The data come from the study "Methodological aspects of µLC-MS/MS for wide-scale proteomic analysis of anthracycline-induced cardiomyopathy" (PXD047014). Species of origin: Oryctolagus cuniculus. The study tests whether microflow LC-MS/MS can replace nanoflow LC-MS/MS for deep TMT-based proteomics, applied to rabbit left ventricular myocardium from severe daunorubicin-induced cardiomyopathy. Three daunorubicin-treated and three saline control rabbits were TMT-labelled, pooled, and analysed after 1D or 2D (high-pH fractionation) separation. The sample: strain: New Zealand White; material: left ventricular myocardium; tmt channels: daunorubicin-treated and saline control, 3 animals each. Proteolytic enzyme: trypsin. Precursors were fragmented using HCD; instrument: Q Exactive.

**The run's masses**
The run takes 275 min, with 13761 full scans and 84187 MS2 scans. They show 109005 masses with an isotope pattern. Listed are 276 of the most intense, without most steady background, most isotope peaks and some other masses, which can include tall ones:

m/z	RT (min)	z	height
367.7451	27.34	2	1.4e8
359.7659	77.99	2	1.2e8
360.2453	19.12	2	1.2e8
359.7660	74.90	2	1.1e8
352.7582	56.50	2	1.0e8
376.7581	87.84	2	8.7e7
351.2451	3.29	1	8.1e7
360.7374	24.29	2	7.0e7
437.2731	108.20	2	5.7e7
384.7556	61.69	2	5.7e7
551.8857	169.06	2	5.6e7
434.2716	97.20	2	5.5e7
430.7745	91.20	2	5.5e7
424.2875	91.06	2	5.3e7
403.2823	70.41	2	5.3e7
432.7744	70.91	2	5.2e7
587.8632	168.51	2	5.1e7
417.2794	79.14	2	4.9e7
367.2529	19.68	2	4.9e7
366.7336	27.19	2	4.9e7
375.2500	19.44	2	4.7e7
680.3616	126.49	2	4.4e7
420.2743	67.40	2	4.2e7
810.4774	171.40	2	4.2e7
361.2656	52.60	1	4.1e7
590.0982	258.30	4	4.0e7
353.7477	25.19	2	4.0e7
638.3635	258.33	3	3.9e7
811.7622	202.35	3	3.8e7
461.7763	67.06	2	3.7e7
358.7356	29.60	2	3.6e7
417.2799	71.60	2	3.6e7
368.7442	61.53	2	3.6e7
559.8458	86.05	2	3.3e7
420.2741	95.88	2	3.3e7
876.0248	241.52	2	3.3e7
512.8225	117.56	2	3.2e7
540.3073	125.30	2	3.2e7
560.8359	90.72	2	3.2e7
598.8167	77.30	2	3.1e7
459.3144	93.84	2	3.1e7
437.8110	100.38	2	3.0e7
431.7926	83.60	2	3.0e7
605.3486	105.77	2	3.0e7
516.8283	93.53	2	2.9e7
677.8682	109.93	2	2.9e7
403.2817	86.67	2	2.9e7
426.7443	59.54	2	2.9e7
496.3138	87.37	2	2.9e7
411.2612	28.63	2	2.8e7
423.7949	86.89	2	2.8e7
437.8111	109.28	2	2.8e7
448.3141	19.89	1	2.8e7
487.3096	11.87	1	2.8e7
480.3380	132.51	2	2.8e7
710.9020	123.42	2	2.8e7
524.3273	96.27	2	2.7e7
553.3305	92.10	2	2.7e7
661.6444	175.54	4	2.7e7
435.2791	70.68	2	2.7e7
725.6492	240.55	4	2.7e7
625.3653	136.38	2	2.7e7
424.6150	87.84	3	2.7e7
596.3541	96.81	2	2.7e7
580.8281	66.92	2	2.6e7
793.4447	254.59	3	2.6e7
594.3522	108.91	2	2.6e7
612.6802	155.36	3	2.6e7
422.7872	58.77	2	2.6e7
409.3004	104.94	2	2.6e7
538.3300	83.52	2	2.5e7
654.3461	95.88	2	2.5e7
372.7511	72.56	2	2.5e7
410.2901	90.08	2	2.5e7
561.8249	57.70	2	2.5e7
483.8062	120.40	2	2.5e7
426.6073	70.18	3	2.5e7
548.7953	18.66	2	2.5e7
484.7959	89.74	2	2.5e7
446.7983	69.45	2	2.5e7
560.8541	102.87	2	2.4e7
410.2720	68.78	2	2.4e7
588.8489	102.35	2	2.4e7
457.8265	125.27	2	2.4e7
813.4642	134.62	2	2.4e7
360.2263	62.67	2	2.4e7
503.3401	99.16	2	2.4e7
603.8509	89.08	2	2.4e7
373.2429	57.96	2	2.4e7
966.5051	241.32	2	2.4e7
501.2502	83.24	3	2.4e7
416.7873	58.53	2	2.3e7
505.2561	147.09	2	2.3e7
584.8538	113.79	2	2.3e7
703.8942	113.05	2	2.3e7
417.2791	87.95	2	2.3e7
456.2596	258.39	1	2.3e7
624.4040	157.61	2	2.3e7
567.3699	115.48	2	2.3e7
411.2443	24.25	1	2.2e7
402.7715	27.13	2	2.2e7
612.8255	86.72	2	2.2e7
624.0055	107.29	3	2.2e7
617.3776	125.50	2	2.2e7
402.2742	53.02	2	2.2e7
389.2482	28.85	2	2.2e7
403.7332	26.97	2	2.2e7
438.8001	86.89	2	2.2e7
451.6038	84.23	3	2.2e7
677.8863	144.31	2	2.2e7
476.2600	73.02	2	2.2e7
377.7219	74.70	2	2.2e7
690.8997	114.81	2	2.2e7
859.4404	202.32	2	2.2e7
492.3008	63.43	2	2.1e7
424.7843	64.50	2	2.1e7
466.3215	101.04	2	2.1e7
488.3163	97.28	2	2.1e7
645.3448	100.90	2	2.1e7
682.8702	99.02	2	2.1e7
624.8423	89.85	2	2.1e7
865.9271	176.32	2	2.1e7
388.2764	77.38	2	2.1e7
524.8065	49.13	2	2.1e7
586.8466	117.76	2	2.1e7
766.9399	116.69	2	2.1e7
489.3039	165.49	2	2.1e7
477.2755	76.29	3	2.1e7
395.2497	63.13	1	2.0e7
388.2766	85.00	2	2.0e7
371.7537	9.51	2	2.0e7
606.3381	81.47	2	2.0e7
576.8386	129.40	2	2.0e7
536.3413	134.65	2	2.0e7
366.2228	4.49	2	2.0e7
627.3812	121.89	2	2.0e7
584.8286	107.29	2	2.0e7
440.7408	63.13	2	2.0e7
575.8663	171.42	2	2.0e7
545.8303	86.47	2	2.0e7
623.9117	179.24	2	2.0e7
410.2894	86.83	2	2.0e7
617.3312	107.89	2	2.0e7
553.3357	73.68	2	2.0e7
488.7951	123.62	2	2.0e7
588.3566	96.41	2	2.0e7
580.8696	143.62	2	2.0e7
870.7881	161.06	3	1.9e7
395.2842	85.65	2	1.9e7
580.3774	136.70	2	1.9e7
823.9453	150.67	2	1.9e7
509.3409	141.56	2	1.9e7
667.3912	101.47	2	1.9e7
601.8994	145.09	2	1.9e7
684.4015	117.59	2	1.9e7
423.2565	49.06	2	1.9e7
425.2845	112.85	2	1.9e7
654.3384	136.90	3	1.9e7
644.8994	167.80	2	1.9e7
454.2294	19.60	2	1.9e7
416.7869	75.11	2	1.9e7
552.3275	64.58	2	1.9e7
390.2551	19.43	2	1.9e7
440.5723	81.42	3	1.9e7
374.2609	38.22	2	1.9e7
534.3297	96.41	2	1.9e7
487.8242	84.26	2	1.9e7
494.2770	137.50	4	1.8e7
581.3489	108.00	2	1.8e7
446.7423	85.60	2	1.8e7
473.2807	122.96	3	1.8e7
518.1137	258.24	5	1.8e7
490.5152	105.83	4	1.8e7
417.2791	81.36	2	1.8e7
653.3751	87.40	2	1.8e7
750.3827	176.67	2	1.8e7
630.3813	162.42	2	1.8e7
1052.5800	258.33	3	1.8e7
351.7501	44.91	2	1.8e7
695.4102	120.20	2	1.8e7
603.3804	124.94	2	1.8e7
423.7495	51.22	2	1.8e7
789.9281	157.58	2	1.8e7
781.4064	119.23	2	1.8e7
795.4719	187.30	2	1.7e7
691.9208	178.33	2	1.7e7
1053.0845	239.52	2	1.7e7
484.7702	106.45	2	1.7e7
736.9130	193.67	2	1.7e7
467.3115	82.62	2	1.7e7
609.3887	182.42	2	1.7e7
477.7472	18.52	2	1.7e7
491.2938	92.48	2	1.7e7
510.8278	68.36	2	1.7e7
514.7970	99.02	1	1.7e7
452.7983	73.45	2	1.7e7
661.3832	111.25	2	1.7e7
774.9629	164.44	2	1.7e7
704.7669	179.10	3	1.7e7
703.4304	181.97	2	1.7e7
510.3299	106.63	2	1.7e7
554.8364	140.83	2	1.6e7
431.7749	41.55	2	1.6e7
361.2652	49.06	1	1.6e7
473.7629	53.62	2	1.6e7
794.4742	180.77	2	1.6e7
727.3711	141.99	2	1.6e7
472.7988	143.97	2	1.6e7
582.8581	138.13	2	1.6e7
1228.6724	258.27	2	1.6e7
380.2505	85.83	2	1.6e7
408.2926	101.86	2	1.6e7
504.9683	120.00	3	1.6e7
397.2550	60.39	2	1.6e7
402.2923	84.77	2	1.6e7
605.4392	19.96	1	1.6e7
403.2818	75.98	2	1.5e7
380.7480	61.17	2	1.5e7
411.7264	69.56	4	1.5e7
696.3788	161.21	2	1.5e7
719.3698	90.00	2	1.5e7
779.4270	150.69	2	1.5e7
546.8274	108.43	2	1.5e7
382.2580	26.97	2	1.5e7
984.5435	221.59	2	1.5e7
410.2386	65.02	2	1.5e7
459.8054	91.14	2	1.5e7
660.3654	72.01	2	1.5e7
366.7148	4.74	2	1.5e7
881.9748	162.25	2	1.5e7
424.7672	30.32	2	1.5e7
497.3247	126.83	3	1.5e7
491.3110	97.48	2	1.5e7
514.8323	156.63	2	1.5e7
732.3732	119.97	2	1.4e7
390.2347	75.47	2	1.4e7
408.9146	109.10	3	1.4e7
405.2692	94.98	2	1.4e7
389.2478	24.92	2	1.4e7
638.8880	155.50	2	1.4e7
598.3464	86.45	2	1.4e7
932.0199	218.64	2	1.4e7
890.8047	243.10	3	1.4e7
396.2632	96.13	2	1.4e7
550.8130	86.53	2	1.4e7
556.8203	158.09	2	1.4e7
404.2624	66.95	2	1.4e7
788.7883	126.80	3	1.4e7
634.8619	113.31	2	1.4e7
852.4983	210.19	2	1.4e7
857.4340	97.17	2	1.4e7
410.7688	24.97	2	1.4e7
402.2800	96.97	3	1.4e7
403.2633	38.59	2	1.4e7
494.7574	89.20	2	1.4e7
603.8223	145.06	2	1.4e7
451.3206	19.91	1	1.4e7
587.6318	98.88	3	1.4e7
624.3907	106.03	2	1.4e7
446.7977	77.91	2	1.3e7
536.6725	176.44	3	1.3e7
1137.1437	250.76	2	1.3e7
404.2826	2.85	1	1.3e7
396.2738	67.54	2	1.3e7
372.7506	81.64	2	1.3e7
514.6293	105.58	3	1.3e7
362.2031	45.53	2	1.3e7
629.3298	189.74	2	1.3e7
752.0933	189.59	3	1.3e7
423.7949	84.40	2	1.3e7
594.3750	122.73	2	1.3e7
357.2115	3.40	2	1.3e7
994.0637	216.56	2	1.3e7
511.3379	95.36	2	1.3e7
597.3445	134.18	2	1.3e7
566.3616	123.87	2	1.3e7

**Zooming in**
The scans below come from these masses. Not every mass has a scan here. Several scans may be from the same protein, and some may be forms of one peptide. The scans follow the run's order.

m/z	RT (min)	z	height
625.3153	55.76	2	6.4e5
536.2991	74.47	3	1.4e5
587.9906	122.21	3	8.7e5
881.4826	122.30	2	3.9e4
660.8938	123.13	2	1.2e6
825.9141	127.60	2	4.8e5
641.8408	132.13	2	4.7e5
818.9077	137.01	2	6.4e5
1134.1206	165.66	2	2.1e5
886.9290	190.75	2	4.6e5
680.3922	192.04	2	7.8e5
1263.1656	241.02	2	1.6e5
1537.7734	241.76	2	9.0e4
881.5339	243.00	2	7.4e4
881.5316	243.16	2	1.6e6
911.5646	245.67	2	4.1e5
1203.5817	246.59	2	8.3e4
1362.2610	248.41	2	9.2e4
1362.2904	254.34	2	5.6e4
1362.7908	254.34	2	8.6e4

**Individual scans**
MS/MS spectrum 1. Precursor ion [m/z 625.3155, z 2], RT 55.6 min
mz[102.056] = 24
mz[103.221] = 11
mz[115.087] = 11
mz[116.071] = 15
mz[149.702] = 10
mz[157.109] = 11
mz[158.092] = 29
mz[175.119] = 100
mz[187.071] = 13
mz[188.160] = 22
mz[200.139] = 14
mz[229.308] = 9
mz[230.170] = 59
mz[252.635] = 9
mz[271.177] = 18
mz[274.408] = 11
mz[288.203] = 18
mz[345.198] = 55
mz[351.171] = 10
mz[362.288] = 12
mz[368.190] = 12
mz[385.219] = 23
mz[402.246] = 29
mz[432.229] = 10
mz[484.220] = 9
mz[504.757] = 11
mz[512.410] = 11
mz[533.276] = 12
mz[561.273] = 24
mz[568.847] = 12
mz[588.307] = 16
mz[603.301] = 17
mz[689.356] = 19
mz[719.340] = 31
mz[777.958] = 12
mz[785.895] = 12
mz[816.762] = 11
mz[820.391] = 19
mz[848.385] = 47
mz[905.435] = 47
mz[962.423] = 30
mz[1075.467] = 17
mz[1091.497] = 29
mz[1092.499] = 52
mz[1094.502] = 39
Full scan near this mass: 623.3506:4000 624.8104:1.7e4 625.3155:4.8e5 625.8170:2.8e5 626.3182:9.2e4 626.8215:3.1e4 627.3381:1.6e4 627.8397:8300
Candidate: [TMT6plex]-DSETGENIR (prob. 99%)
Protein: Stress-70 protein, mitochondrial (HSPA9, G1SRF7)
Fragment matches: y1 175.119 | whole tag 230.170 | b1 345.198 | y8 905.435 | b6 848.385 | b5 719.340 | b7 962.423 | y1-NH3 158.092 | y3 402.246 | b3 561.273 | Imm-E 102.056 | y3-NH3 385.219 | a6 820.391 | y6 689.356 | y2 288.203 | y2-NH3 271.177 | y5 588.307 | internal-GE 187.071 | a3 533.276 | y1-H2O 157.109 | b2 432.229

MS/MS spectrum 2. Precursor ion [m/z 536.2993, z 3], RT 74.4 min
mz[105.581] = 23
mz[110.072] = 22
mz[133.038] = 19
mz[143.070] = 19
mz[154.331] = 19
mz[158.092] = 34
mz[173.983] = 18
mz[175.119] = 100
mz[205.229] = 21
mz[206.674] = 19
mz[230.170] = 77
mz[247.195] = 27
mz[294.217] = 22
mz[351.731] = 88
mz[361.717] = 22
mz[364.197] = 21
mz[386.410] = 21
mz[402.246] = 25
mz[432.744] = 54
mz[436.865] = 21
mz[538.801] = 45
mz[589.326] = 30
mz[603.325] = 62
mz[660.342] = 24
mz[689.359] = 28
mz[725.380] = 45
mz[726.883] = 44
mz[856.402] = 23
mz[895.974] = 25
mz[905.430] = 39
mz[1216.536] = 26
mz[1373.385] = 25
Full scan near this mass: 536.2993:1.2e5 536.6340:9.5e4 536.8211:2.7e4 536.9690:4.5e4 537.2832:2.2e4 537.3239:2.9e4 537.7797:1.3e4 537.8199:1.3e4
Against scan 1, the neutral mass is about 357.26 Da heavier. The peaks in common include scan 1's y1, y3, y6 and y8.
Candidate: [TMT6plex]-K[TMT6plex]DSETGENIR (prob. 99%)
Protein: Stress-70 protein, mitochondrial (HSPA9, G1SRF7)
Fragment matches: y1 175.119 | b2++ 351.731 | whole tag 230.170 | b7++ 603.325 | b6++ 538.801 | y8 905.430 | y1-NH3 158.092 | y6 689.359 | y3 402.246 | b8++ 660.342 | b1++ 294.217

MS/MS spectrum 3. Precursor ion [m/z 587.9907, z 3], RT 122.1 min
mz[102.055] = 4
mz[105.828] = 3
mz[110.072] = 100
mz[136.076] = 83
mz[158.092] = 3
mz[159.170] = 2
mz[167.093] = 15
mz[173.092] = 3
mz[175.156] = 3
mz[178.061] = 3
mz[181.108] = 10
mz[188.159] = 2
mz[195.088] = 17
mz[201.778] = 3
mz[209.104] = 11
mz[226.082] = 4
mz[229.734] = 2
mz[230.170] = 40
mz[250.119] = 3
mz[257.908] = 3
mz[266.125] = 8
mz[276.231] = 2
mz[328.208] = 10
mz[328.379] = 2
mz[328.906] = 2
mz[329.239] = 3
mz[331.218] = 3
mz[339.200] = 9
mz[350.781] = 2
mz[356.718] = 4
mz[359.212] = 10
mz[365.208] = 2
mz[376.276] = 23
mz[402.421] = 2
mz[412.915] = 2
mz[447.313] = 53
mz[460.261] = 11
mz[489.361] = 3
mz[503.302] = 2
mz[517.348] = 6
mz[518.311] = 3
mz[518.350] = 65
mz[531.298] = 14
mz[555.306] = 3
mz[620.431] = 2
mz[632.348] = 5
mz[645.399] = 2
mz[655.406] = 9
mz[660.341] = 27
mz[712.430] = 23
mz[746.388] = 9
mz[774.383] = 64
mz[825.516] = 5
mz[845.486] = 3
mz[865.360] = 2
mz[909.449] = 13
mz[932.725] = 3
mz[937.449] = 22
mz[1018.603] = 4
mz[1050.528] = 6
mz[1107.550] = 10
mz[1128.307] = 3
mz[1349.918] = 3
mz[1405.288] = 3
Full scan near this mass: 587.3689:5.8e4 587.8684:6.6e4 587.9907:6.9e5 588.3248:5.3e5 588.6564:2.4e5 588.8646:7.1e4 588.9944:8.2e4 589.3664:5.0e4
Candidate: [TMT6plex]-ETAENYLGHAAK[TMT6plex] (prob. 99%)
Protein: Stress-70 protein, mitochondrial (HSPA9, G1SRF7)
Fragment matches: Imm-H 110.072 | Imm-Y 136.076 | y3 518.350 | b5 774.383 | y2 447.313 | whole tag 230.170 | b4 660.341 | y1 376.276 | y5 712.430 | b6 937.449 | internal-GH 195.088 | internal-GH-CO 167.093 | b3 531.298 | a6 909.449 | b2 460.261 | internal-HA 209.104 | b8 1107.550 | internal-HA-CO 181.108 | b1 359.212 | y4++ 328.208 | a5 746.388 | y4 655.406 | internal-GHA 266.125 | b7 1050.528 | a4 632.348 | y6 825.516 | y5++ 356.718 | Imm-E 102.055 | internal-TA 173.092 | a1 331.218 | a3 503.302

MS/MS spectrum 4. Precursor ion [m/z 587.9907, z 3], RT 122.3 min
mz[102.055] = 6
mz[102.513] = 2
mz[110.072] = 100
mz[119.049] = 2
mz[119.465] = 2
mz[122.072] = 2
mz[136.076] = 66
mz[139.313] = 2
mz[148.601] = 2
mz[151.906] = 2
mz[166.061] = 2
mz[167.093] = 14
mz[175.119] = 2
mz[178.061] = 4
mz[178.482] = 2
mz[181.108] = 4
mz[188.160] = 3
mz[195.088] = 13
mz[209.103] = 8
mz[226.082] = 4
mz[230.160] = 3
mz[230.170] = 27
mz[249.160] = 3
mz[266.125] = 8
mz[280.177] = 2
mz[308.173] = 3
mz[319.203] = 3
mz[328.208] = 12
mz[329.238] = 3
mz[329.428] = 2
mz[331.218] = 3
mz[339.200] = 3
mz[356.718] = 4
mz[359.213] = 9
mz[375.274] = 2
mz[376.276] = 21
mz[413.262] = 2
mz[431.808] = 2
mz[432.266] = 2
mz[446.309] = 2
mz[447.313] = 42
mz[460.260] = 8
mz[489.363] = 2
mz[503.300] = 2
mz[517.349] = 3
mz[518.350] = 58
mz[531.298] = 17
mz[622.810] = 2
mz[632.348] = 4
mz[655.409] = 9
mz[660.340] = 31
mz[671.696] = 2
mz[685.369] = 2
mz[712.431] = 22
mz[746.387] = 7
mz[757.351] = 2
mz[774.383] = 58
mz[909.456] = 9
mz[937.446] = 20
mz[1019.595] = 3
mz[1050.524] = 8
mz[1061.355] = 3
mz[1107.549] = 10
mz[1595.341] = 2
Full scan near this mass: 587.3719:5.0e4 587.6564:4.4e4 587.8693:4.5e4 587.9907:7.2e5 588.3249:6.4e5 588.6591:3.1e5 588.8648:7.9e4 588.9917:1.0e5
Same precursor as scan 3 and at about the same time. The peaks in common include scan 3's b8, y1, y2, y3, y4, y4++, y5 and y5++.
Candidate: [TMT6plex]-ETAENYLGHAAK[TMT6plex] (prob. 99%)
Protein: Stress-70 protein, mitochondrial (HSPA9, G1SRF7)
Fragment matches: Imm-H 110.072 | Imm-Y 136.076 | b5 774.383 | y3 518.350 | y2 447.313 | b4 660.340 | whole tag 230.170 | y5 712.431 | y1 376.276 | b6 937.446 | b3 531.298 | internal-GH-CO 167.093 | internal-GH 195.088 | y4++ 328.208 | b8 1107.549 | a6 909.456 | b1 359.213 | y4 655.409 | internal-GHA 266.125 | b2 460.260 | internal-HA 209.103 | b7 1050.524 | a5 746.387 | Imm-E 102.055 | internal-HA-CO 181.108 | y5++ 356.718 | a4 632.348 | a1 331.218 | internal-LGH 308.173 | a2 432.266 | a3 503.300 | y6++ 413.262 | b9++ 622.810 | b5-NH3 757.351

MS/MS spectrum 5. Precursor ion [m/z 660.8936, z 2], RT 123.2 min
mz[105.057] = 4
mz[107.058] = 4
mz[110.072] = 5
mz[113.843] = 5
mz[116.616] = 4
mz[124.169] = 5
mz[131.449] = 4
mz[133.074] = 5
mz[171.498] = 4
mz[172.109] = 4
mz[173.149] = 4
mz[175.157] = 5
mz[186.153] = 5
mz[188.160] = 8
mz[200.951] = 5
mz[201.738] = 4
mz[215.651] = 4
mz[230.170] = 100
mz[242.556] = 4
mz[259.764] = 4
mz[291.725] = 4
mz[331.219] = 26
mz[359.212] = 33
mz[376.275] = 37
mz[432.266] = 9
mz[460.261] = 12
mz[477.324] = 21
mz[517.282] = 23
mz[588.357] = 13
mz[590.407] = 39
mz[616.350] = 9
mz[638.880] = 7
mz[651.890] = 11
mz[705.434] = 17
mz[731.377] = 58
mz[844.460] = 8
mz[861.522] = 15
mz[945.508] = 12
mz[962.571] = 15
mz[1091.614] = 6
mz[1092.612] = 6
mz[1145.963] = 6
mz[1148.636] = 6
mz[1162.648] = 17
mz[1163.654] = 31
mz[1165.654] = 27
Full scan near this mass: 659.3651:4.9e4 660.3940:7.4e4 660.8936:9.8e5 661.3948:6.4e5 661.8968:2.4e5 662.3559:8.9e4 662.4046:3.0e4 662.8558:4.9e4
Candidate: [TMT6plex]-ETGVDLTK[TMT6plex] (prob. 99%)
Protein: Stress-70 protein, mitochondrial (HSPA9, G1SRF7)
Fragment matches: whole tag 230.170 | b5 731.377 | y3 590.407 | y1 376.275 | b1 359.212 | a1 331.219 | b3 517.282 | y2 477.324 | y4 705.434 | y7 962.571 | y6 861.522 | a4 588.357 | b7 945.508 | b2 460.261 | parent-H2O++ 651.890 | b4 616.350 | a2 432.266 | b6 844.460

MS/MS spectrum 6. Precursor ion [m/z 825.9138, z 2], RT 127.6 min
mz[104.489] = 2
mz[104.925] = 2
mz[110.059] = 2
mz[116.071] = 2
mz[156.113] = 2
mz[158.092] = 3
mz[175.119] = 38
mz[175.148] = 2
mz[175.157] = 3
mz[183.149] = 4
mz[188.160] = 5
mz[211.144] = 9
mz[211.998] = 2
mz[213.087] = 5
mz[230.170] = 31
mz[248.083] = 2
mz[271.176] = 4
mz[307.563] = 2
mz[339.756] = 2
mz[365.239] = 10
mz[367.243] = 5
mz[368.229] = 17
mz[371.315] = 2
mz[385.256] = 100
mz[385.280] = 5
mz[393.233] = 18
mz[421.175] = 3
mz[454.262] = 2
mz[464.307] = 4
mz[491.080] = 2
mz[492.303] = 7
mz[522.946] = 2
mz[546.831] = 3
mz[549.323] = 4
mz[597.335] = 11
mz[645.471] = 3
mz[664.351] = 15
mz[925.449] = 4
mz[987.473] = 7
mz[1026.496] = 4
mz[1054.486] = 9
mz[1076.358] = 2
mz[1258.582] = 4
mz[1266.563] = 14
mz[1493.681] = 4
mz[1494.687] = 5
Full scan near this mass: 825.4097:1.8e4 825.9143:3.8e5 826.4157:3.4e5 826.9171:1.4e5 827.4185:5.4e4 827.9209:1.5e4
Candidate: [TMT6plex]-YVGDSSSEPDPLR (prob. 99%)
Protein: Uncharacterized protein (G1U7A6)
Fragment matches: y3 385.256 | y1 175.119 | whole tag 230.170 | b1 393.233 | y3-NH3 368.229 | b4 664.351 | b10 1266.563 | y5 597.335 | a1 365.239 | b8 1054.486 | internal-PL 211.144 | b2 492.303 | y9 987.473 | internal-PD 213.087 | y3-H2O 367.243 | a8 1026.496 | a2 464.307 | internal-PL-CO 183.149 | y2-NH3 271.176 | y12 1258.582 | b7 925.449 | b3 549.323 | y1-NH3 158.092

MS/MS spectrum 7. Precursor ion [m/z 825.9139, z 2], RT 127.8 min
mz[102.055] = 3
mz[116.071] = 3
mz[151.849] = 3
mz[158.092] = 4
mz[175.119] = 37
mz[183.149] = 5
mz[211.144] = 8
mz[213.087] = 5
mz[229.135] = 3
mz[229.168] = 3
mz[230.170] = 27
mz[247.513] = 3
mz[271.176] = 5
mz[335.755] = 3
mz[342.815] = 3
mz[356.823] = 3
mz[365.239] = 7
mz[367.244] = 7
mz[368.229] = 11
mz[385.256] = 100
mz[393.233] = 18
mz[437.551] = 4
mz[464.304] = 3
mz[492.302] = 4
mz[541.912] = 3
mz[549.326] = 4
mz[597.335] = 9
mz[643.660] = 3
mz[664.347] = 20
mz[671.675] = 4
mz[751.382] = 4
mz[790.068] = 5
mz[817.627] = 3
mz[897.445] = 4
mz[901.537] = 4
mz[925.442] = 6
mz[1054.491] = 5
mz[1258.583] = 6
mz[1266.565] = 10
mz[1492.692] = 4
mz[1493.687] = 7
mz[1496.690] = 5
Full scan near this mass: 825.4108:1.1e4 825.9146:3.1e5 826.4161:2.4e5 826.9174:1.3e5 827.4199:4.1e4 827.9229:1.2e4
The same precursor as scan 6 and at about the same time. Shared peaks include that scan's b4, b7, b8, b10, y1, y3, y5 and y12.
Candidate: [TMT6plex]-YVGDSSSEPDPLR (prob. 99%)
Protein: Uncharacterized protein (G1U7A6)
Fragment matches: y3 385.256 | y1 175.119 | whole tag 230.170 | b4 664.347 | b1 393.233 | y3-NH3 368.229 | b10 1266.565 | y5 597.335 | internal-PL 211.144 | y3-H2O 367.244 | a1 365.239 | y12 1258.583 | b7 925.442 | internal-PD 213.087 | internal-PL-CO 183.149 | y2-NH3 271.176 | b8 1054.491 | y1-NH3 158.092 | b2 492.302 | b5 751.382 | b3 549.326 | a7 897.445 | Imm-E 102.055 | a2 464.304

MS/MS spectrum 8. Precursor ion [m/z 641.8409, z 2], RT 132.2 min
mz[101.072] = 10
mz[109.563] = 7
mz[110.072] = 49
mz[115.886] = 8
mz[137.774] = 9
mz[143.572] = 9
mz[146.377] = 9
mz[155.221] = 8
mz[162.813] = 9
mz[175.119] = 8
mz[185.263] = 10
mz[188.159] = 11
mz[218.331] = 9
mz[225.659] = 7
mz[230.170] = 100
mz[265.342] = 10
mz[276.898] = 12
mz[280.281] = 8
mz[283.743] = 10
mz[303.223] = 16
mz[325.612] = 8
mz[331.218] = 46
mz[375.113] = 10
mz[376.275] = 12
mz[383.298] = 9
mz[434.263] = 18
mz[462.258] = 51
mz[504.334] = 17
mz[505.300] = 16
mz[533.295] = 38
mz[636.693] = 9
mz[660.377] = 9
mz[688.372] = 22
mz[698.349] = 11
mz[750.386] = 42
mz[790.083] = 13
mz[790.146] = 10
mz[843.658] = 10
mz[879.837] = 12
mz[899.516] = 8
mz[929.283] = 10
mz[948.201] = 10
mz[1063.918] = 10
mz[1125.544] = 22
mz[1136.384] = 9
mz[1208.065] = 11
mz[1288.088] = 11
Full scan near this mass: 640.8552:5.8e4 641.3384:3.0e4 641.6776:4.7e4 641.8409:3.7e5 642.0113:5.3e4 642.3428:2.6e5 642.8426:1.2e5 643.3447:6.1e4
Candidate: [TMT6plex]-TMAPC[Methylthio]QK[TMT6plex] (prob. 95%)
Protein: Stress-70 protein, mitochondrial (HSPA9, G1SRF7)
Fragment matches: whole tag 230.170 | b2 462.258 | b1 331.218 | y4 750.386 | b3 533.295 | a2 434.263 | y2 504.334 | a3 505.300 | a1 303.223 | y1 376.275 | internal-PC[Methylthio]Q 375.113 | Imm-Q 101.072

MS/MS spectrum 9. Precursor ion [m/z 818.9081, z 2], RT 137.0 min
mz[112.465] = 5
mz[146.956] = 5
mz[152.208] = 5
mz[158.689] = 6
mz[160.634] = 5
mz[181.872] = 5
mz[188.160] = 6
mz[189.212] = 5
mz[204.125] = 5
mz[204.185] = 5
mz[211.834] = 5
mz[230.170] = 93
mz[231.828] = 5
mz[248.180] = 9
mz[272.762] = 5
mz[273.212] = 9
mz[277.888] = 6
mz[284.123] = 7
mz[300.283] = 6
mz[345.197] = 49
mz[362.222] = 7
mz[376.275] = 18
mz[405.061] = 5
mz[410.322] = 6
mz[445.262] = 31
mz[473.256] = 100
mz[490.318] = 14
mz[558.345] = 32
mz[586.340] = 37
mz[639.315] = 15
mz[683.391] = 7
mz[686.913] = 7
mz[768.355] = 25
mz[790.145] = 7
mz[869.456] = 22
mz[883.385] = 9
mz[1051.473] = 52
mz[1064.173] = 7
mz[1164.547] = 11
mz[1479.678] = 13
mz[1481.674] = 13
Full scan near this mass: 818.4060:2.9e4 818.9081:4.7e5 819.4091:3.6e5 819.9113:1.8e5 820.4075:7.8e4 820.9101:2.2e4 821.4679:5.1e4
Candidate: [TMT6plex]-DQLPADEC[Methylthio]NK[TMT6plex] (prob. 99%)
Protein: Stress-70 protein, mitochondrial (HSPA9, G1SRF7)
Fragment matches: b2 473.256 | whole tag 230.170 | y7 1051.473 | b1 345.197 | b3 586.340 | a3 558.345 | a2 445.262 | y4 768.355 | b6 869.456 | y1 376.275 | y3 639.315 | y2 490.318 | y8 1164.547 | y5 883.385 | internal-PAD 284.123 | b4 683.391

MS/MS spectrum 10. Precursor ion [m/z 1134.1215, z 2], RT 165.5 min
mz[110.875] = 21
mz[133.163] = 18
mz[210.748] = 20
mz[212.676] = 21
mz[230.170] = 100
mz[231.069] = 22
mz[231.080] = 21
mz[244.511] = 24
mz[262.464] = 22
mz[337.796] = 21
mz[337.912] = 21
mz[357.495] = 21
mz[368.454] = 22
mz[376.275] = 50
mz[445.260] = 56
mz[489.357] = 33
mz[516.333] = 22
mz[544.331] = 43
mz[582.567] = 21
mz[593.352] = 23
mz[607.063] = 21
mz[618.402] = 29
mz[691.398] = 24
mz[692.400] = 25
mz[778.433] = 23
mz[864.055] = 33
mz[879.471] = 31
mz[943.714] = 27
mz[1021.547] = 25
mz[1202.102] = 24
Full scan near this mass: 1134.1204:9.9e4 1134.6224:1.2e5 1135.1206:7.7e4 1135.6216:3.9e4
Candidate: [TMT6plex]-SQVFSTAADGQTQVEIK[TMT6plex] (prob. 99%)
Protein: Stress-70 protein, mitochondrial (HSPA9, G1SRF7)
Fragment matches: whole tag 230.170 | b2 445.260 | y1 376.275 | b3 544.331 | y2 489.357 | b6 879.471 | y3 618.402 | b8 1021.547 | b4 691.398 | b5 778.433 | a3 516.333

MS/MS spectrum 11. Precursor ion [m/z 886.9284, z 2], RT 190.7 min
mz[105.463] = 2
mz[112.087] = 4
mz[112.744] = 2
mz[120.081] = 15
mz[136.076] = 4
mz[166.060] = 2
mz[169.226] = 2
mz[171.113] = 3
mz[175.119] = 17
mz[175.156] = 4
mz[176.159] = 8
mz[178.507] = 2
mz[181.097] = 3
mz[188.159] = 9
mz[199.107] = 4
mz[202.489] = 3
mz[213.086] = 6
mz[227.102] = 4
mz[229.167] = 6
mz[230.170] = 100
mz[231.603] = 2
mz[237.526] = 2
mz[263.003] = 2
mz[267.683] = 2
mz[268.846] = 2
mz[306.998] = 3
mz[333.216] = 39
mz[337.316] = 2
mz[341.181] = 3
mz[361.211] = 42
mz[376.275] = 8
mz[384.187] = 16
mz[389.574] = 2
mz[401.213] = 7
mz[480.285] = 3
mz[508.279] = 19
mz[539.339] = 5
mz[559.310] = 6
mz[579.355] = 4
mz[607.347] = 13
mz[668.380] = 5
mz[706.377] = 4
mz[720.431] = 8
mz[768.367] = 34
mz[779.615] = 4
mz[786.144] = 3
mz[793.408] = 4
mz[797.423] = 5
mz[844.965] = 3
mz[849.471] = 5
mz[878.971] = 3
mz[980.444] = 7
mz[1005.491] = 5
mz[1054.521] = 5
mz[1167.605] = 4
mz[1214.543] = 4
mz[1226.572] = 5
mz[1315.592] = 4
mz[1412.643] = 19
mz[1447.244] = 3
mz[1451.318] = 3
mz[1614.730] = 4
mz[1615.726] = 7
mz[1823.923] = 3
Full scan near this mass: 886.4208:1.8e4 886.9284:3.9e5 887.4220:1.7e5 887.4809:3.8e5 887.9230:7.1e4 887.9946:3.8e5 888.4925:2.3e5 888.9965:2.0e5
Candidate: [TMT6plex]-MPTFSPDYGFPER (prob. 99%)
Protein: Uncharacterized protein (G1U7A6)
Fragment matches: whole tag 230.170 | b1 361.211 | a1 333.216 | y6 768.367 | y12 1412.643 | y1 175.119 | y3-NH3 384.187 | Imm-F 120.081 | y3 401.213 | y8 980.444 | internal-PD 213.086 | b3 559.310 | b7 1005.491 | b4 706.377 | Imm-Y 136.076 | internal-PT 199.107 | Imm-R-NH3 112.087 | y11 1315.592 | internal-PE 227.102 | b5 793.408 | y10 1214.543 | internal-PT-CO 171.113 | internal-PT-H2O 181.097

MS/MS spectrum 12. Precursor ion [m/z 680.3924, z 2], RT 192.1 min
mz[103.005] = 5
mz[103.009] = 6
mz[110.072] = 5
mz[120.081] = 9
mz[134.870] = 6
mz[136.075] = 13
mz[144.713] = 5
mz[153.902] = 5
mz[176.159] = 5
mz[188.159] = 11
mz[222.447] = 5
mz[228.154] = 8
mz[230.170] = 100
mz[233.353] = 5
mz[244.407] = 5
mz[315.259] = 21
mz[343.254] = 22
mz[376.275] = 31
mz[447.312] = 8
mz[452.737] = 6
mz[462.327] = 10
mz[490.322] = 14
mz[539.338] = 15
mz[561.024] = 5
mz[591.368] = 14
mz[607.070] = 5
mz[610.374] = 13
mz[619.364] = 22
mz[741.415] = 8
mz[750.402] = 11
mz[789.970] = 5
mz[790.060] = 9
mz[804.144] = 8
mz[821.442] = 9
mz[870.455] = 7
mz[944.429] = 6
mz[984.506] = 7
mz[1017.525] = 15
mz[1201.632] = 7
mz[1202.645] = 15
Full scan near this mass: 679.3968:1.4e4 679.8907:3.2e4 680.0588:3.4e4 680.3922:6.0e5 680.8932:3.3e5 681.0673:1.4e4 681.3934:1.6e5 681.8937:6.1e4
Candidate: [TMT6plex]-LFEMAYK[TMT6plex] (prob. 99%)
Protein: Stress-70 protein, mitochondrial (HSPA9, G1SRF7)
Fragment matches: whole tag 230.170 | y1 376.275 | b1 343.254 | b3 619.364 | a1 315.259 | y6 1017.525 | y2 539.338 | b2 490.322 | a3 591.368 | y3 610.374 | Imm-Y 136.075 | b4 750.402 | a2 462.327 | Imm-F 120.081 | b5 821.442 | y4 741.415 | b6 984.506 | y5 870.455

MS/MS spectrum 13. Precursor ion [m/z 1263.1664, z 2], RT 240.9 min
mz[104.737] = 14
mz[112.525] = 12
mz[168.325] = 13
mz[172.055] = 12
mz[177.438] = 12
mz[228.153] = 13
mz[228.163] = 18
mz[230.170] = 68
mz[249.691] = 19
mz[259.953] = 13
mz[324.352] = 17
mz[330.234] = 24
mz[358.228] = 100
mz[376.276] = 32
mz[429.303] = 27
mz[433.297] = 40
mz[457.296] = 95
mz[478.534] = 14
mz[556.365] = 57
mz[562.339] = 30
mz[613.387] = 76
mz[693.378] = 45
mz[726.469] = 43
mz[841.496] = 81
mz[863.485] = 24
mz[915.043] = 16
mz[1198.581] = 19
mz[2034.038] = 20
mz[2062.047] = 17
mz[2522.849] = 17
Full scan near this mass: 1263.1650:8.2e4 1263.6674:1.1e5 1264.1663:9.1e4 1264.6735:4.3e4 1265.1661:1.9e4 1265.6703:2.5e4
Candidate: [TMT6plex]-GAVVGIDLGTTNSC[Methylthio]VAVMEGK[TMT6plex] (prob. 99%)
Protein: Stress-70 protein, mitochondrial (HSPA9, G1SRF7)
Fragment matches: b2 358.228 | b3 457.296 | b7 841.496 | b5 613.387 | whole tag 230.170 | b4 556.365 | y4 693.378 | b6 726.469 | y2 433.297 | y1 376.276 | y3 562.339 | a3 429.303 | y6 863.485 | a2 330.234 | y9 1198.581

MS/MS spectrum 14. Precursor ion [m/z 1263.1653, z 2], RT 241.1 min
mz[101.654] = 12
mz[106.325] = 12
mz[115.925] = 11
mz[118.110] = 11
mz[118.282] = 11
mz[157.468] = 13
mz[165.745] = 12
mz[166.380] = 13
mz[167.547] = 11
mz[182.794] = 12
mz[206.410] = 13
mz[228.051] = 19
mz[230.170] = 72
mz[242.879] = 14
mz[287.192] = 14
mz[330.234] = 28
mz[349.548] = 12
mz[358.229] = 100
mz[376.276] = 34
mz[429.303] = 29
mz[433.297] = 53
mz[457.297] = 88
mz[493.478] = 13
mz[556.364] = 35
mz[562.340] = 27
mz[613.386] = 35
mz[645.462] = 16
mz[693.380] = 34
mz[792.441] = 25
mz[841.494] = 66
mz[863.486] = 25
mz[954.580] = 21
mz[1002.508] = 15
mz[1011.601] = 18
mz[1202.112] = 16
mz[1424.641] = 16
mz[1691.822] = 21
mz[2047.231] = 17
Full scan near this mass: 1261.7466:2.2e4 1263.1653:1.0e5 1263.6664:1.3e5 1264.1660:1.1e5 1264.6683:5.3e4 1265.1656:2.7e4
Same precursor as scan 13 and at about the same time. Shared peaks include scan 13's b4, b5, b7, y1, y2, y3, y4 and y6.
Candidate: [TMT6plex]-GAVVGIDLGTTNSC[Methylthio]VAVMEGK[TMT6plex] (prob. 99%)
Protein: Stress-70 protein, mitochondrial (HSPA9, G1SRF7)
Fragment matches: b2 358.229 | b3 457.297 | whole tag 230.170 | b7 841.494 | y2 433.297 | b5 613.386 | b4 556.364 | y1 376.276 | y4 693.380 | a3 429.303 | a2 330.234 | y3 562.340 | y5 792.441 | y6 863.486 | b8 954.580 | b9 1011.601 | b1 287.192

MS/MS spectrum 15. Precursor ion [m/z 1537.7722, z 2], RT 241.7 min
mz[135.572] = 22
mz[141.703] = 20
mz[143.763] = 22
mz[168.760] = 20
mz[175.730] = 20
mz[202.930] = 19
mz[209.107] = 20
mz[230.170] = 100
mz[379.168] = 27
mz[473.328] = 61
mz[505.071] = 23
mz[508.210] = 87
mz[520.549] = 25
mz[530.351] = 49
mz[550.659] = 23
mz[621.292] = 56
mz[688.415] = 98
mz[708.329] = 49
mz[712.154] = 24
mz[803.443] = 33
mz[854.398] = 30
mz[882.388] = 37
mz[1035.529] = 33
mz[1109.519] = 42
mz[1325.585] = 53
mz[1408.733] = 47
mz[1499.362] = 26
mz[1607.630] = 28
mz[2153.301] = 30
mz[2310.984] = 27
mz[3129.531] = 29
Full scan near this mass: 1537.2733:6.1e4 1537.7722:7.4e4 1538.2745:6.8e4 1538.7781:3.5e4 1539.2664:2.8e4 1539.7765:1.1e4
Candidate: [TMT6plex]-C[Methylthio]ELSSSVQTDINLPYLTMDASGPK[TMT6plex] picked at isotope +1 (prob. 99%)
Protein: Stress-70 protein, mitochondrial (HSPA9, G1SRF7)
Fragment matches: whole tag 230.170 | y5 688.415 | b2 508.210 | y2 473.328 | b3 621.292 | b10 1325.585 | y3 530.351 | b4 708.329 | y11 1408.733 | b8 1109.519 | b6 882.388 | y6 803.443 | y8 1035.529 | a6 854.398 | b1 379.168

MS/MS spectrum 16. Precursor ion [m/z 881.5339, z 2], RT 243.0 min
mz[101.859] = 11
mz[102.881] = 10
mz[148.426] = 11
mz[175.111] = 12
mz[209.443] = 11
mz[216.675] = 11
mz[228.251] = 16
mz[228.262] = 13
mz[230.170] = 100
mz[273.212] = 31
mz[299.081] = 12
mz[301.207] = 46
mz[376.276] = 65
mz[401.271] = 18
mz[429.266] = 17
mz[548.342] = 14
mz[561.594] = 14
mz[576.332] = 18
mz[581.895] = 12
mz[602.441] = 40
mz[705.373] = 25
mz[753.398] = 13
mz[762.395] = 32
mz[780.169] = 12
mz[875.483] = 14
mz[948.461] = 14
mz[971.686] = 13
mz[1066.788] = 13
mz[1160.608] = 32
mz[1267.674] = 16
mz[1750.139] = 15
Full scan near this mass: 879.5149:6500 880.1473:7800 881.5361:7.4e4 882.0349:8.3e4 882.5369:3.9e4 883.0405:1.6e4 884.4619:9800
Candidate: [TMT6plex]-AQFEGIVADLIK[TMT6plex] (prob. 99%)
Protein: Stress-70 protein, mitochondrial (HSPA9, G1SRF7)
Fragment matches: whole tag 230.170 | y1 376.276 | b1 301.207 | y3 602.441 | b9 1160.608 | b5 762.395 | a1 273.212 | b4 705.373 | b3 576.332 | a2 401.271 | b2 429.266 | b6 875.483 | a3 548.342

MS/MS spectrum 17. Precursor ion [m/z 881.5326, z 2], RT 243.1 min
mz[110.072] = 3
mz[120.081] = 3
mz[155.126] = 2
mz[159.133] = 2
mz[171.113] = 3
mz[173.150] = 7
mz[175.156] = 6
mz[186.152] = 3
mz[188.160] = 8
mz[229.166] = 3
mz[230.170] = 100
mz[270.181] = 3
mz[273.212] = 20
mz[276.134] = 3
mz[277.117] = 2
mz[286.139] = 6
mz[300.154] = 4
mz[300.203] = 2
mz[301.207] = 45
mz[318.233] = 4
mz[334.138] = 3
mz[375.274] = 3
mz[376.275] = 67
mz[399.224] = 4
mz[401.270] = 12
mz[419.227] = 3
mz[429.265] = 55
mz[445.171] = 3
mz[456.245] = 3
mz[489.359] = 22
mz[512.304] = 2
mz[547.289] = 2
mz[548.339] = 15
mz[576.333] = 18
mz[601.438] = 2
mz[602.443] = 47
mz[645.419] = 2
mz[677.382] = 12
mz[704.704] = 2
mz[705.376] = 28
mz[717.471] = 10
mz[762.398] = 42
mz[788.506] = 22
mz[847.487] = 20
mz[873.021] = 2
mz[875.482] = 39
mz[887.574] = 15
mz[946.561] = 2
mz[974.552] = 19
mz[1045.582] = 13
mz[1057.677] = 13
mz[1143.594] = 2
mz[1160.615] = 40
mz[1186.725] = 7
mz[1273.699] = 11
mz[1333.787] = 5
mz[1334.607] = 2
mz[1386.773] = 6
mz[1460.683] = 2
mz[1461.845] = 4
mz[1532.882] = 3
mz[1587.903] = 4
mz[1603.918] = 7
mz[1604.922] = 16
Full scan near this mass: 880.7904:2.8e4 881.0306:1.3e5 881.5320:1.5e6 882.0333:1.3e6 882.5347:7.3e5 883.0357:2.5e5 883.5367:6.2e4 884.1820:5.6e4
Same precursor as scan 16 and at about the same time. The peaks in common include that scan's b2, b3, b4, b5, b6, b9, y1 and y3.
Candidate: [TMT6plex]-AQFEGIVADLIK[TMT6plex] (prob. 99%)
Protein: Stress-70 protein, mitochondrial (HSPA9, G1SRF7)
Fragment matches: whole tag 230.170 | y1 376.275 | b2 429.265 | y3 602.443 | b1 301.207 | b5 762.398 | b9 1160.615 | b6 875.482 | b4 705.376 | y2 489.359 | y5 788.506 | a6 847.487 | a1 273.212 | b7 974.552 | b3 576.333 | a3 548.339 | y6 887.574 | y8 1057.677 | b8 1045.582 | a4 677.382 | a2 401.270 | b10 1273.699 | y4 717.471 | y9 1186.725 | b11 1386.773 | internal-VAD 286.139 | y10 1333.787 | internal-EGI 300.154 | y11 1461.845 | internal-EGIV 399.224 | internal-FEG 334.138 | internal-GI 171.113 | internal-GIV 270.181 | Imm-F 120.081 | internal-QF 276.134 | parent-NH3++ 873.021 | a7 946.561 | b9-NH3 1143.594 | internal-FE 277.117

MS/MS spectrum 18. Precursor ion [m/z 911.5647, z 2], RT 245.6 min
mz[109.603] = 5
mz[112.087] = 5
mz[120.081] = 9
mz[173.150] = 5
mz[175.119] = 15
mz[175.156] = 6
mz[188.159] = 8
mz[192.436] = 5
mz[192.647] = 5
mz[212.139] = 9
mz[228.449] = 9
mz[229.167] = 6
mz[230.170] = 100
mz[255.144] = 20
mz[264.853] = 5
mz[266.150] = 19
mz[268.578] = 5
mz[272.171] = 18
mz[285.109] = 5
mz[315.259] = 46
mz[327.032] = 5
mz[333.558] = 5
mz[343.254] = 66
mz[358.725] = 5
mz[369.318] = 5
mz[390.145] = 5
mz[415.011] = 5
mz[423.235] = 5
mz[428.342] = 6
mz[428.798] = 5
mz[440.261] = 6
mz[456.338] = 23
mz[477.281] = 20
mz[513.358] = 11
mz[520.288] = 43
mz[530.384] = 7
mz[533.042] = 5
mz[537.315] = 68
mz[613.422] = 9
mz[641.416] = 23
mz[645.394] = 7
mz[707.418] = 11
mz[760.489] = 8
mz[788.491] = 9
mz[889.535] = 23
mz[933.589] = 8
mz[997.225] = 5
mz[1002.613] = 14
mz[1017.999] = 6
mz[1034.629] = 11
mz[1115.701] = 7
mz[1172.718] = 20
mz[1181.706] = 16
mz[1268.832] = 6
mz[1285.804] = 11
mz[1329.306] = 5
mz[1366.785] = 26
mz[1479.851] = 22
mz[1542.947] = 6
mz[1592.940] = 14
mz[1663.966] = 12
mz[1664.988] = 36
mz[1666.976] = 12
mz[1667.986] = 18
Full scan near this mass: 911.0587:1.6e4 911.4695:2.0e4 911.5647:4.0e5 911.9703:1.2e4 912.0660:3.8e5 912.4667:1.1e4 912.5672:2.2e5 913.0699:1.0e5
Candidate: [TMT6plex]-LLGQFTLIGIPPAPR (prob. 99%)
Protein: Stress-70 protein, mitochondrial (HSPA9, G1SRF7)
Fragment matches: whole tag 230.170 | y5 537.315 | b1 343.254 | a1 315.259 | y5-NH3 520.288 | y13 1366.785 | b4 641.416 | b6 889.535 | b2 456.338 | y14 1479.851 | b9 1172.718 | y2-NH3 255.144 | internal-PPA 266.150 | y2 272.171 | y11 1181.706 | y1 175.119 | b7 1002.613 | y7 707.418 | b10 1285.804 | b3 513.358 | y10 1034.629 | Imm-F 120.081 | a4 613.422 | b5 788.491 | a5 760.489 | y9 933.589 | b8 1115.701 | a2 428.342 | y4 440.261 | y4-NH3 423.235 | Imm-R-NH3 112.087

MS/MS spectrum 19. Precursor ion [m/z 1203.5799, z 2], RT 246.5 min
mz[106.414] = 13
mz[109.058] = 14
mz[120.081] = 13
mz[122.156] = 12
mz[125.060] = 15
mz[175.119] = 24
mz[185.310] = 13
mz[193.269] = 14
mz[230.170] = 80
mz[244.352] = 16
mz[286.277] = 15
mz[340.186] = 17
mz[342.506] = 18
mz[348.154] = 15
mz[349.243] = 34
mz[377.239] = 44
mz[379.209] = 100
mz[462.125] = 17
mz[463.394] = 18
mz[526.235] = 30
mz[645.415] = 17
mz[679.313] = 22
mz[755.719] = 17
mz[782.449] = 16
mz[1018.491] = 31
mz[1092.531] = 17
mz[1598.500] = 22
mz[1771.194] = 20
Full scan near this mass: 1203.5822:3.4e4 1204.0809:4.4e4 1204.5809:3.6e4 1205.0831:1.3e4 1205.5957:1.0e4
Candidate: [TMT6plex]-FC[Methylthio]PAGVYEFVPLEQGDGFR (prob. 90%)
Protein: Electron transfer flavoprotein-ubiquinone oxidoreductase (ETFDH, U3KM78)
Fragment matches: y3 379.209 | whole tag 230.170 | b1 377.239 | a1 349.243 | y9 1018.491 | b2 526.235 | y1 175.119 | y6 679.313 | internal-PLE 340.186 | Imm-F 120.081

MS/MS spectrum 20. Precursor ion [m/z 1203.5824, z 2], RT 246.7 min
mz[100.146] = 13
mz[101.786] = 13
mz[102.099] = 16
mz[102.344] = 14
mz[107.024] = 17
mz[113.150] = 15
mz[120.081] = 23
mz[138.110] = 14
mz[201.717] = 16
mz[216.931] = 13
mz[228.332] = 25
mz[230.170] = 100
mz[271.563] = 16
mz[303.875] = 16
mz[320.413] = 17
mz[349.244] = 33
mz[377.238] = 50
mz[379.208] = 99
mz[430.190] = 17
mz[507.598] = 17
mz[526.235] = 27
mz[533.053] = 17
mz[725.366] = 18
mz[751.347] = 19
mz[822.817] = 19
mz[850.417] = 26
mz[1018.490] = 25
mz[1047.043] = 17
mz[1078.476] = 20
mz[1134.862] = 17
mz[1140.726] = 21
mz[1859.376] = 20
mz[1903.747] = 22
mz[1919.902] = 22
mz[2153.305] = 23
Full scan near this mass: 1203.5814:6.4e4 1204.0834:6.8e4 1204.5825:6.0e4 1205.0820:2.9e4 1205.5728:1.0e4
Same precursor as scan 19 and at about the same time. Shared peaks include scan 19's b1, b2, y3 and y9.
Candidate: [TMT6plex]-FC[Methylthio]PAGVYEFVPLEQGDGFR (prob. 90%)
Protein: Electron transfer flavoprotein-ubiquinone oxidoreductase (ETFDH, U3KM78)
Fragment matches: whole tag 230.170 | y3 379.208 | b1 377.238 | a1 349.244 | b2 526.235 | b6 850.417 | y9 1018.490 | Imm-F 120.081 | b5 751.347

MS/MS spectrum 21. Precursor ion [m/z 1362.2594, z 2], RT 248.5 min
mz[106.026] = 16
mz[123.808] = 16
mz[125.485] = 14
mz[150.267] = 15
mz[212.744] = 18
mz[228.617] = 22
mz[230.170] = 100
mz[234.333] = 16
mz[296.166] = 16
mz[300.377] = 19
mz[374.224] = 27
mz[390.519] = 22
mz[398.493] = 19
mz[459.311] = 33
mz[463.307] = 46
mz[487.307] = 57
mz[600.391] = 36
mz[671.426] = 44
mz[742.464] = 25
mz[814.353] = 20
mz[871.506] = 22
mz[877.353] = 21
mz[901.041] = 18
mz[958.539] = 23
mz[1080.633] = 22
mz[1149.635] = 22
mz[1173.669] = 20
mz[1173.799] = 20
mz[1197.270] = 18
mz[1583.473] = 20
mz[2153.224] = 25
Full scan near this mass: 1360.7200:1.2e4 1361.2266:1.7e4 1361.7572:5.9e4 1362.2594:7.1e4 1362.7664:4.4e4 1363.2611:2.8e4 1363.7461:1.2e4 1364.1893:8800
Candidate: [TMT6plex]-SGILAAESIFNQLTTENLQSK[TMT6plex] picked at isotope +1 (prob. 90%)
Protein: Electron transfer flavoprotein-ubiquinone oxidoreductase (ETFDH, U3KM78)
Fragment matches: whole tag 230.170 | b3 487.307 | y2 463.307 | b5 671.426 | b4 600.391 | a3 459.311 | b2 374.224 | b6 742.464 | b8 958.539 | y8 1149.635 | b7 871.506

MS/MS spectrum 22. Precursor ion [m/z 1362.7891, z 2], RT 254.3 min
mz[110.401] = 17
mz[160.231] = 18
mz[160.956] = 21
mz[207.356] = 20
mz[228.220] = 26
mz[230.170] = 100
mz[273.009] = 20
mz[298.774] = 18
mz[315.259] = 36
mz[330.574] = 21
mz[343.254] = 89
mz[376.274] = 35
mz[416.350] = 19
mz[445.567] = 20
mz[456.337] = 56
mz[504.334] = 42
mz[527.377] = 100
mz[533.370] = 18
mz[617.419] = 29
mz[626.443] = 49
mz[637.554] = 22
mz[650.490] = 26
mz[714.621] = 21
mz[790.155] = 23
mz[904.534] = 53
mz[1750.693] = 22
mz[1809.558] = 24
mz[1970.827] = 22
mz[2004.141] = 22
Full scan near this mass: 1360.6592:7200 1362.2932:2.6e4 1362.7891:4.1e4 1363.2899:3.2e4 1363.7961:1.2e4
Candidate: [TMT6plex]-IIAVYDLGGGTFDISILEIQK[TMT6plex] picked at isotope +1 (prob. 90%)
Protein: Stress-70 protein, mitochondrial (HSPA9, G1SRF7)
Fragment matches: b3 527.377 | whole tag 230.170 | b1 343.254 | b2 456.337 | b6 904.534 | b4 626.443 | y2 504.334 | a1 315.259 | y1 376.274 | y3 617.419

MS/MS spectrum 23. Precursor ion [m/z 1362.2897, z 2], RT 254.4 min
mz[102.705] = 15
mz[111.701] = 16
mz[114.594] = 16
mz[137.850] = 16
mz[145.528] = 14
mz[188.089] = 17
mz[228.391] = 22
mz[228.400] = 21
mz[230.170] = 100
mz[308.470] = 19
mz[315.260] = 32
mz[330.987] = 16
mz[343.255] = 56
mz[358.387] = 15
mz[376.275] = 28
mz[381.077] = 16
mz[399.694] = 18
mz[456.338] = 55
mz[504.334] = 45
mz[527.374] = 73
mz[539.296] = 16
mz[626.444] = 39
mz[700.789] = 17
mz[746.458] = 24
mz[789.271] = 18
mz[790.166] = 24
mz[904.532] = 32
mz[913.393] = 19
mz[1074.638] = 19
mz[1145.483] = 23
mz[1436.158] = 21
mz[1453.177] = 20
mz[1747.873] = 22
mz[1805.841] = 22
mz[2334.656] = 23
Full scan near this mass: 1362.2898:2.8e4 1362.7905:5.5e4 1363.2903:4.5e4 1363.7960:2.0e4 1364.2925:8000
Candidate: [TMT6plex]-IIAVYDLGGGTFDISILEIQK[TMT6plex] (prob. 90%)
Protein: Stress-70 protein, mitochondrial (HSPA9, G1SRF7)
Fragment matches: whole tag 230.170 | b3 527.374 | b1 343.255 | b2 456.338 | y2 504.334 | b4 626.444 | a1 315.260 | b6 904.532 | y1 376.275 | y4 746.458 | b8 1074.638

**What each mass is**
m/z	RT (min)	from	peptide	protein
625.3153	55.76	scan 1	[TMT6plex]-DSETGENIR	HSPA9
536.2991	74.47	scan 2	[TMT6plex]-K[TMT6plex]DSETGENIR	HSPA9
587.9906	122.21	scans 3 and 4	[TMT6plex]-ETAENYLGHAAK[TMT6plex]	HSPA9
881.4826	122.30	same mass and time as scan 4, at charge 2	[TMT6plex]-ETAENYLGHAAK[TMT6plex]	HSPA9
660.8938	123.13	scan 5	[TMT6plex]-ETGVDLTK[TMT6plex]	HSPA9
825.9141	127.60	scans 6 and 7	[TMT6plex]-YVGDSSSEPDPLR	Uncharacterized protein (G1U7A6)
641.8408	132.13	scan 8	[TMT6plex]-TMAPC[Methylthio]QK[TMT6plex]	HSPA9
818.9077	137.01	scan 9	[TMT6plex]-DQLPADEC[Methylthio]NK[TMT6plex]	HSPA9
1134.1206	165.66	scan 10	[TMT6plex]-SQVFSTAADGQTQVEIK[TMT6plex]	HSPA9
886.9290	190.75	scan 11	[TMT6plex]-MPTFSPDYGFPER	Uncharacterized protein (G1U7A6)
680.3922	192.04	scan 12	[TMT6plex]-LFEMAYK[TMT6plex]	HSPA9
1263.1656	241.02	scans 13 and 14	[TMT6plex]-GAVVGIDLGTTNSC[Methylthio]VAVMEGK[TMT6plex]	HSPA9
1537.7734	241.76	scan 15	[TMT6plex]-C[Methylthio]ELSSSVQTDINLPYLTMDASGPK[TMT6plex] picked at isotope +1	HSPA9
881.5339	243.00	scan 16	[TMT6plex]-AQFEGIVADLIK[TMT6plex]	HSPA9
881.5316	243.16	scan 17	[TMT6plex]-AQFEGIVADLIK[TMT6plex]	HSPA9
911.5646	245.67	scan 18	[TMT6plex]-LLGQFTLIGIPPAPR	HSPA9
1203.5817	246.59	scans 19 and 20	[TMT6plex]-FC[Methylthio]PAGVYEFVPLEQGDGFR	ETFDH
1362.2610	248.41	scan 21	[TMT6plex]-SGILAAESIFNQLTTENLQSK[TMT6plex] picked at isotope +1	ETFDH
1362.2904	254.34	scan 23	[TMT6plex]-IIAVYDLGGGTFDISILEIQK[TMT6plex]	HSPA9
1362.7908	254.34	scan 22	[TMT6plex]-IIAVYDLGGGTFDISILEIQK[TMT6plex] picked at isotope +1	HSPA9

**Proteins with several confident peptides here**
- Scans 1, 2, 3, 4, 5, 8, 9, 10, 12, 13, 14, 15, 16, 17, 18, 22 and 23: 13 peptides of Stress-70 protein, mitochondrial (HSPA9, G1SRF7). These scans cover residues 53-73, 176-187, 239-259, 293-300, 317-340, 349-360, 362-368, 469-485, 499-513, 601-610, 625-634 and 647-653 of its 679 residues.
- Scans 6, 7 and 11: 2 peptides of Uncharacterized protein (G1U7A6). These scans cover residues 9-34 of its 75 residues.
- Scans 19, 20 and 21: 2 peptides of Electron transfer flavoprotein-ubiquinone oxidoreductase (ETFDH, U3KM78). These scans cover residues 406-426 and 560-578 of its 617 residues.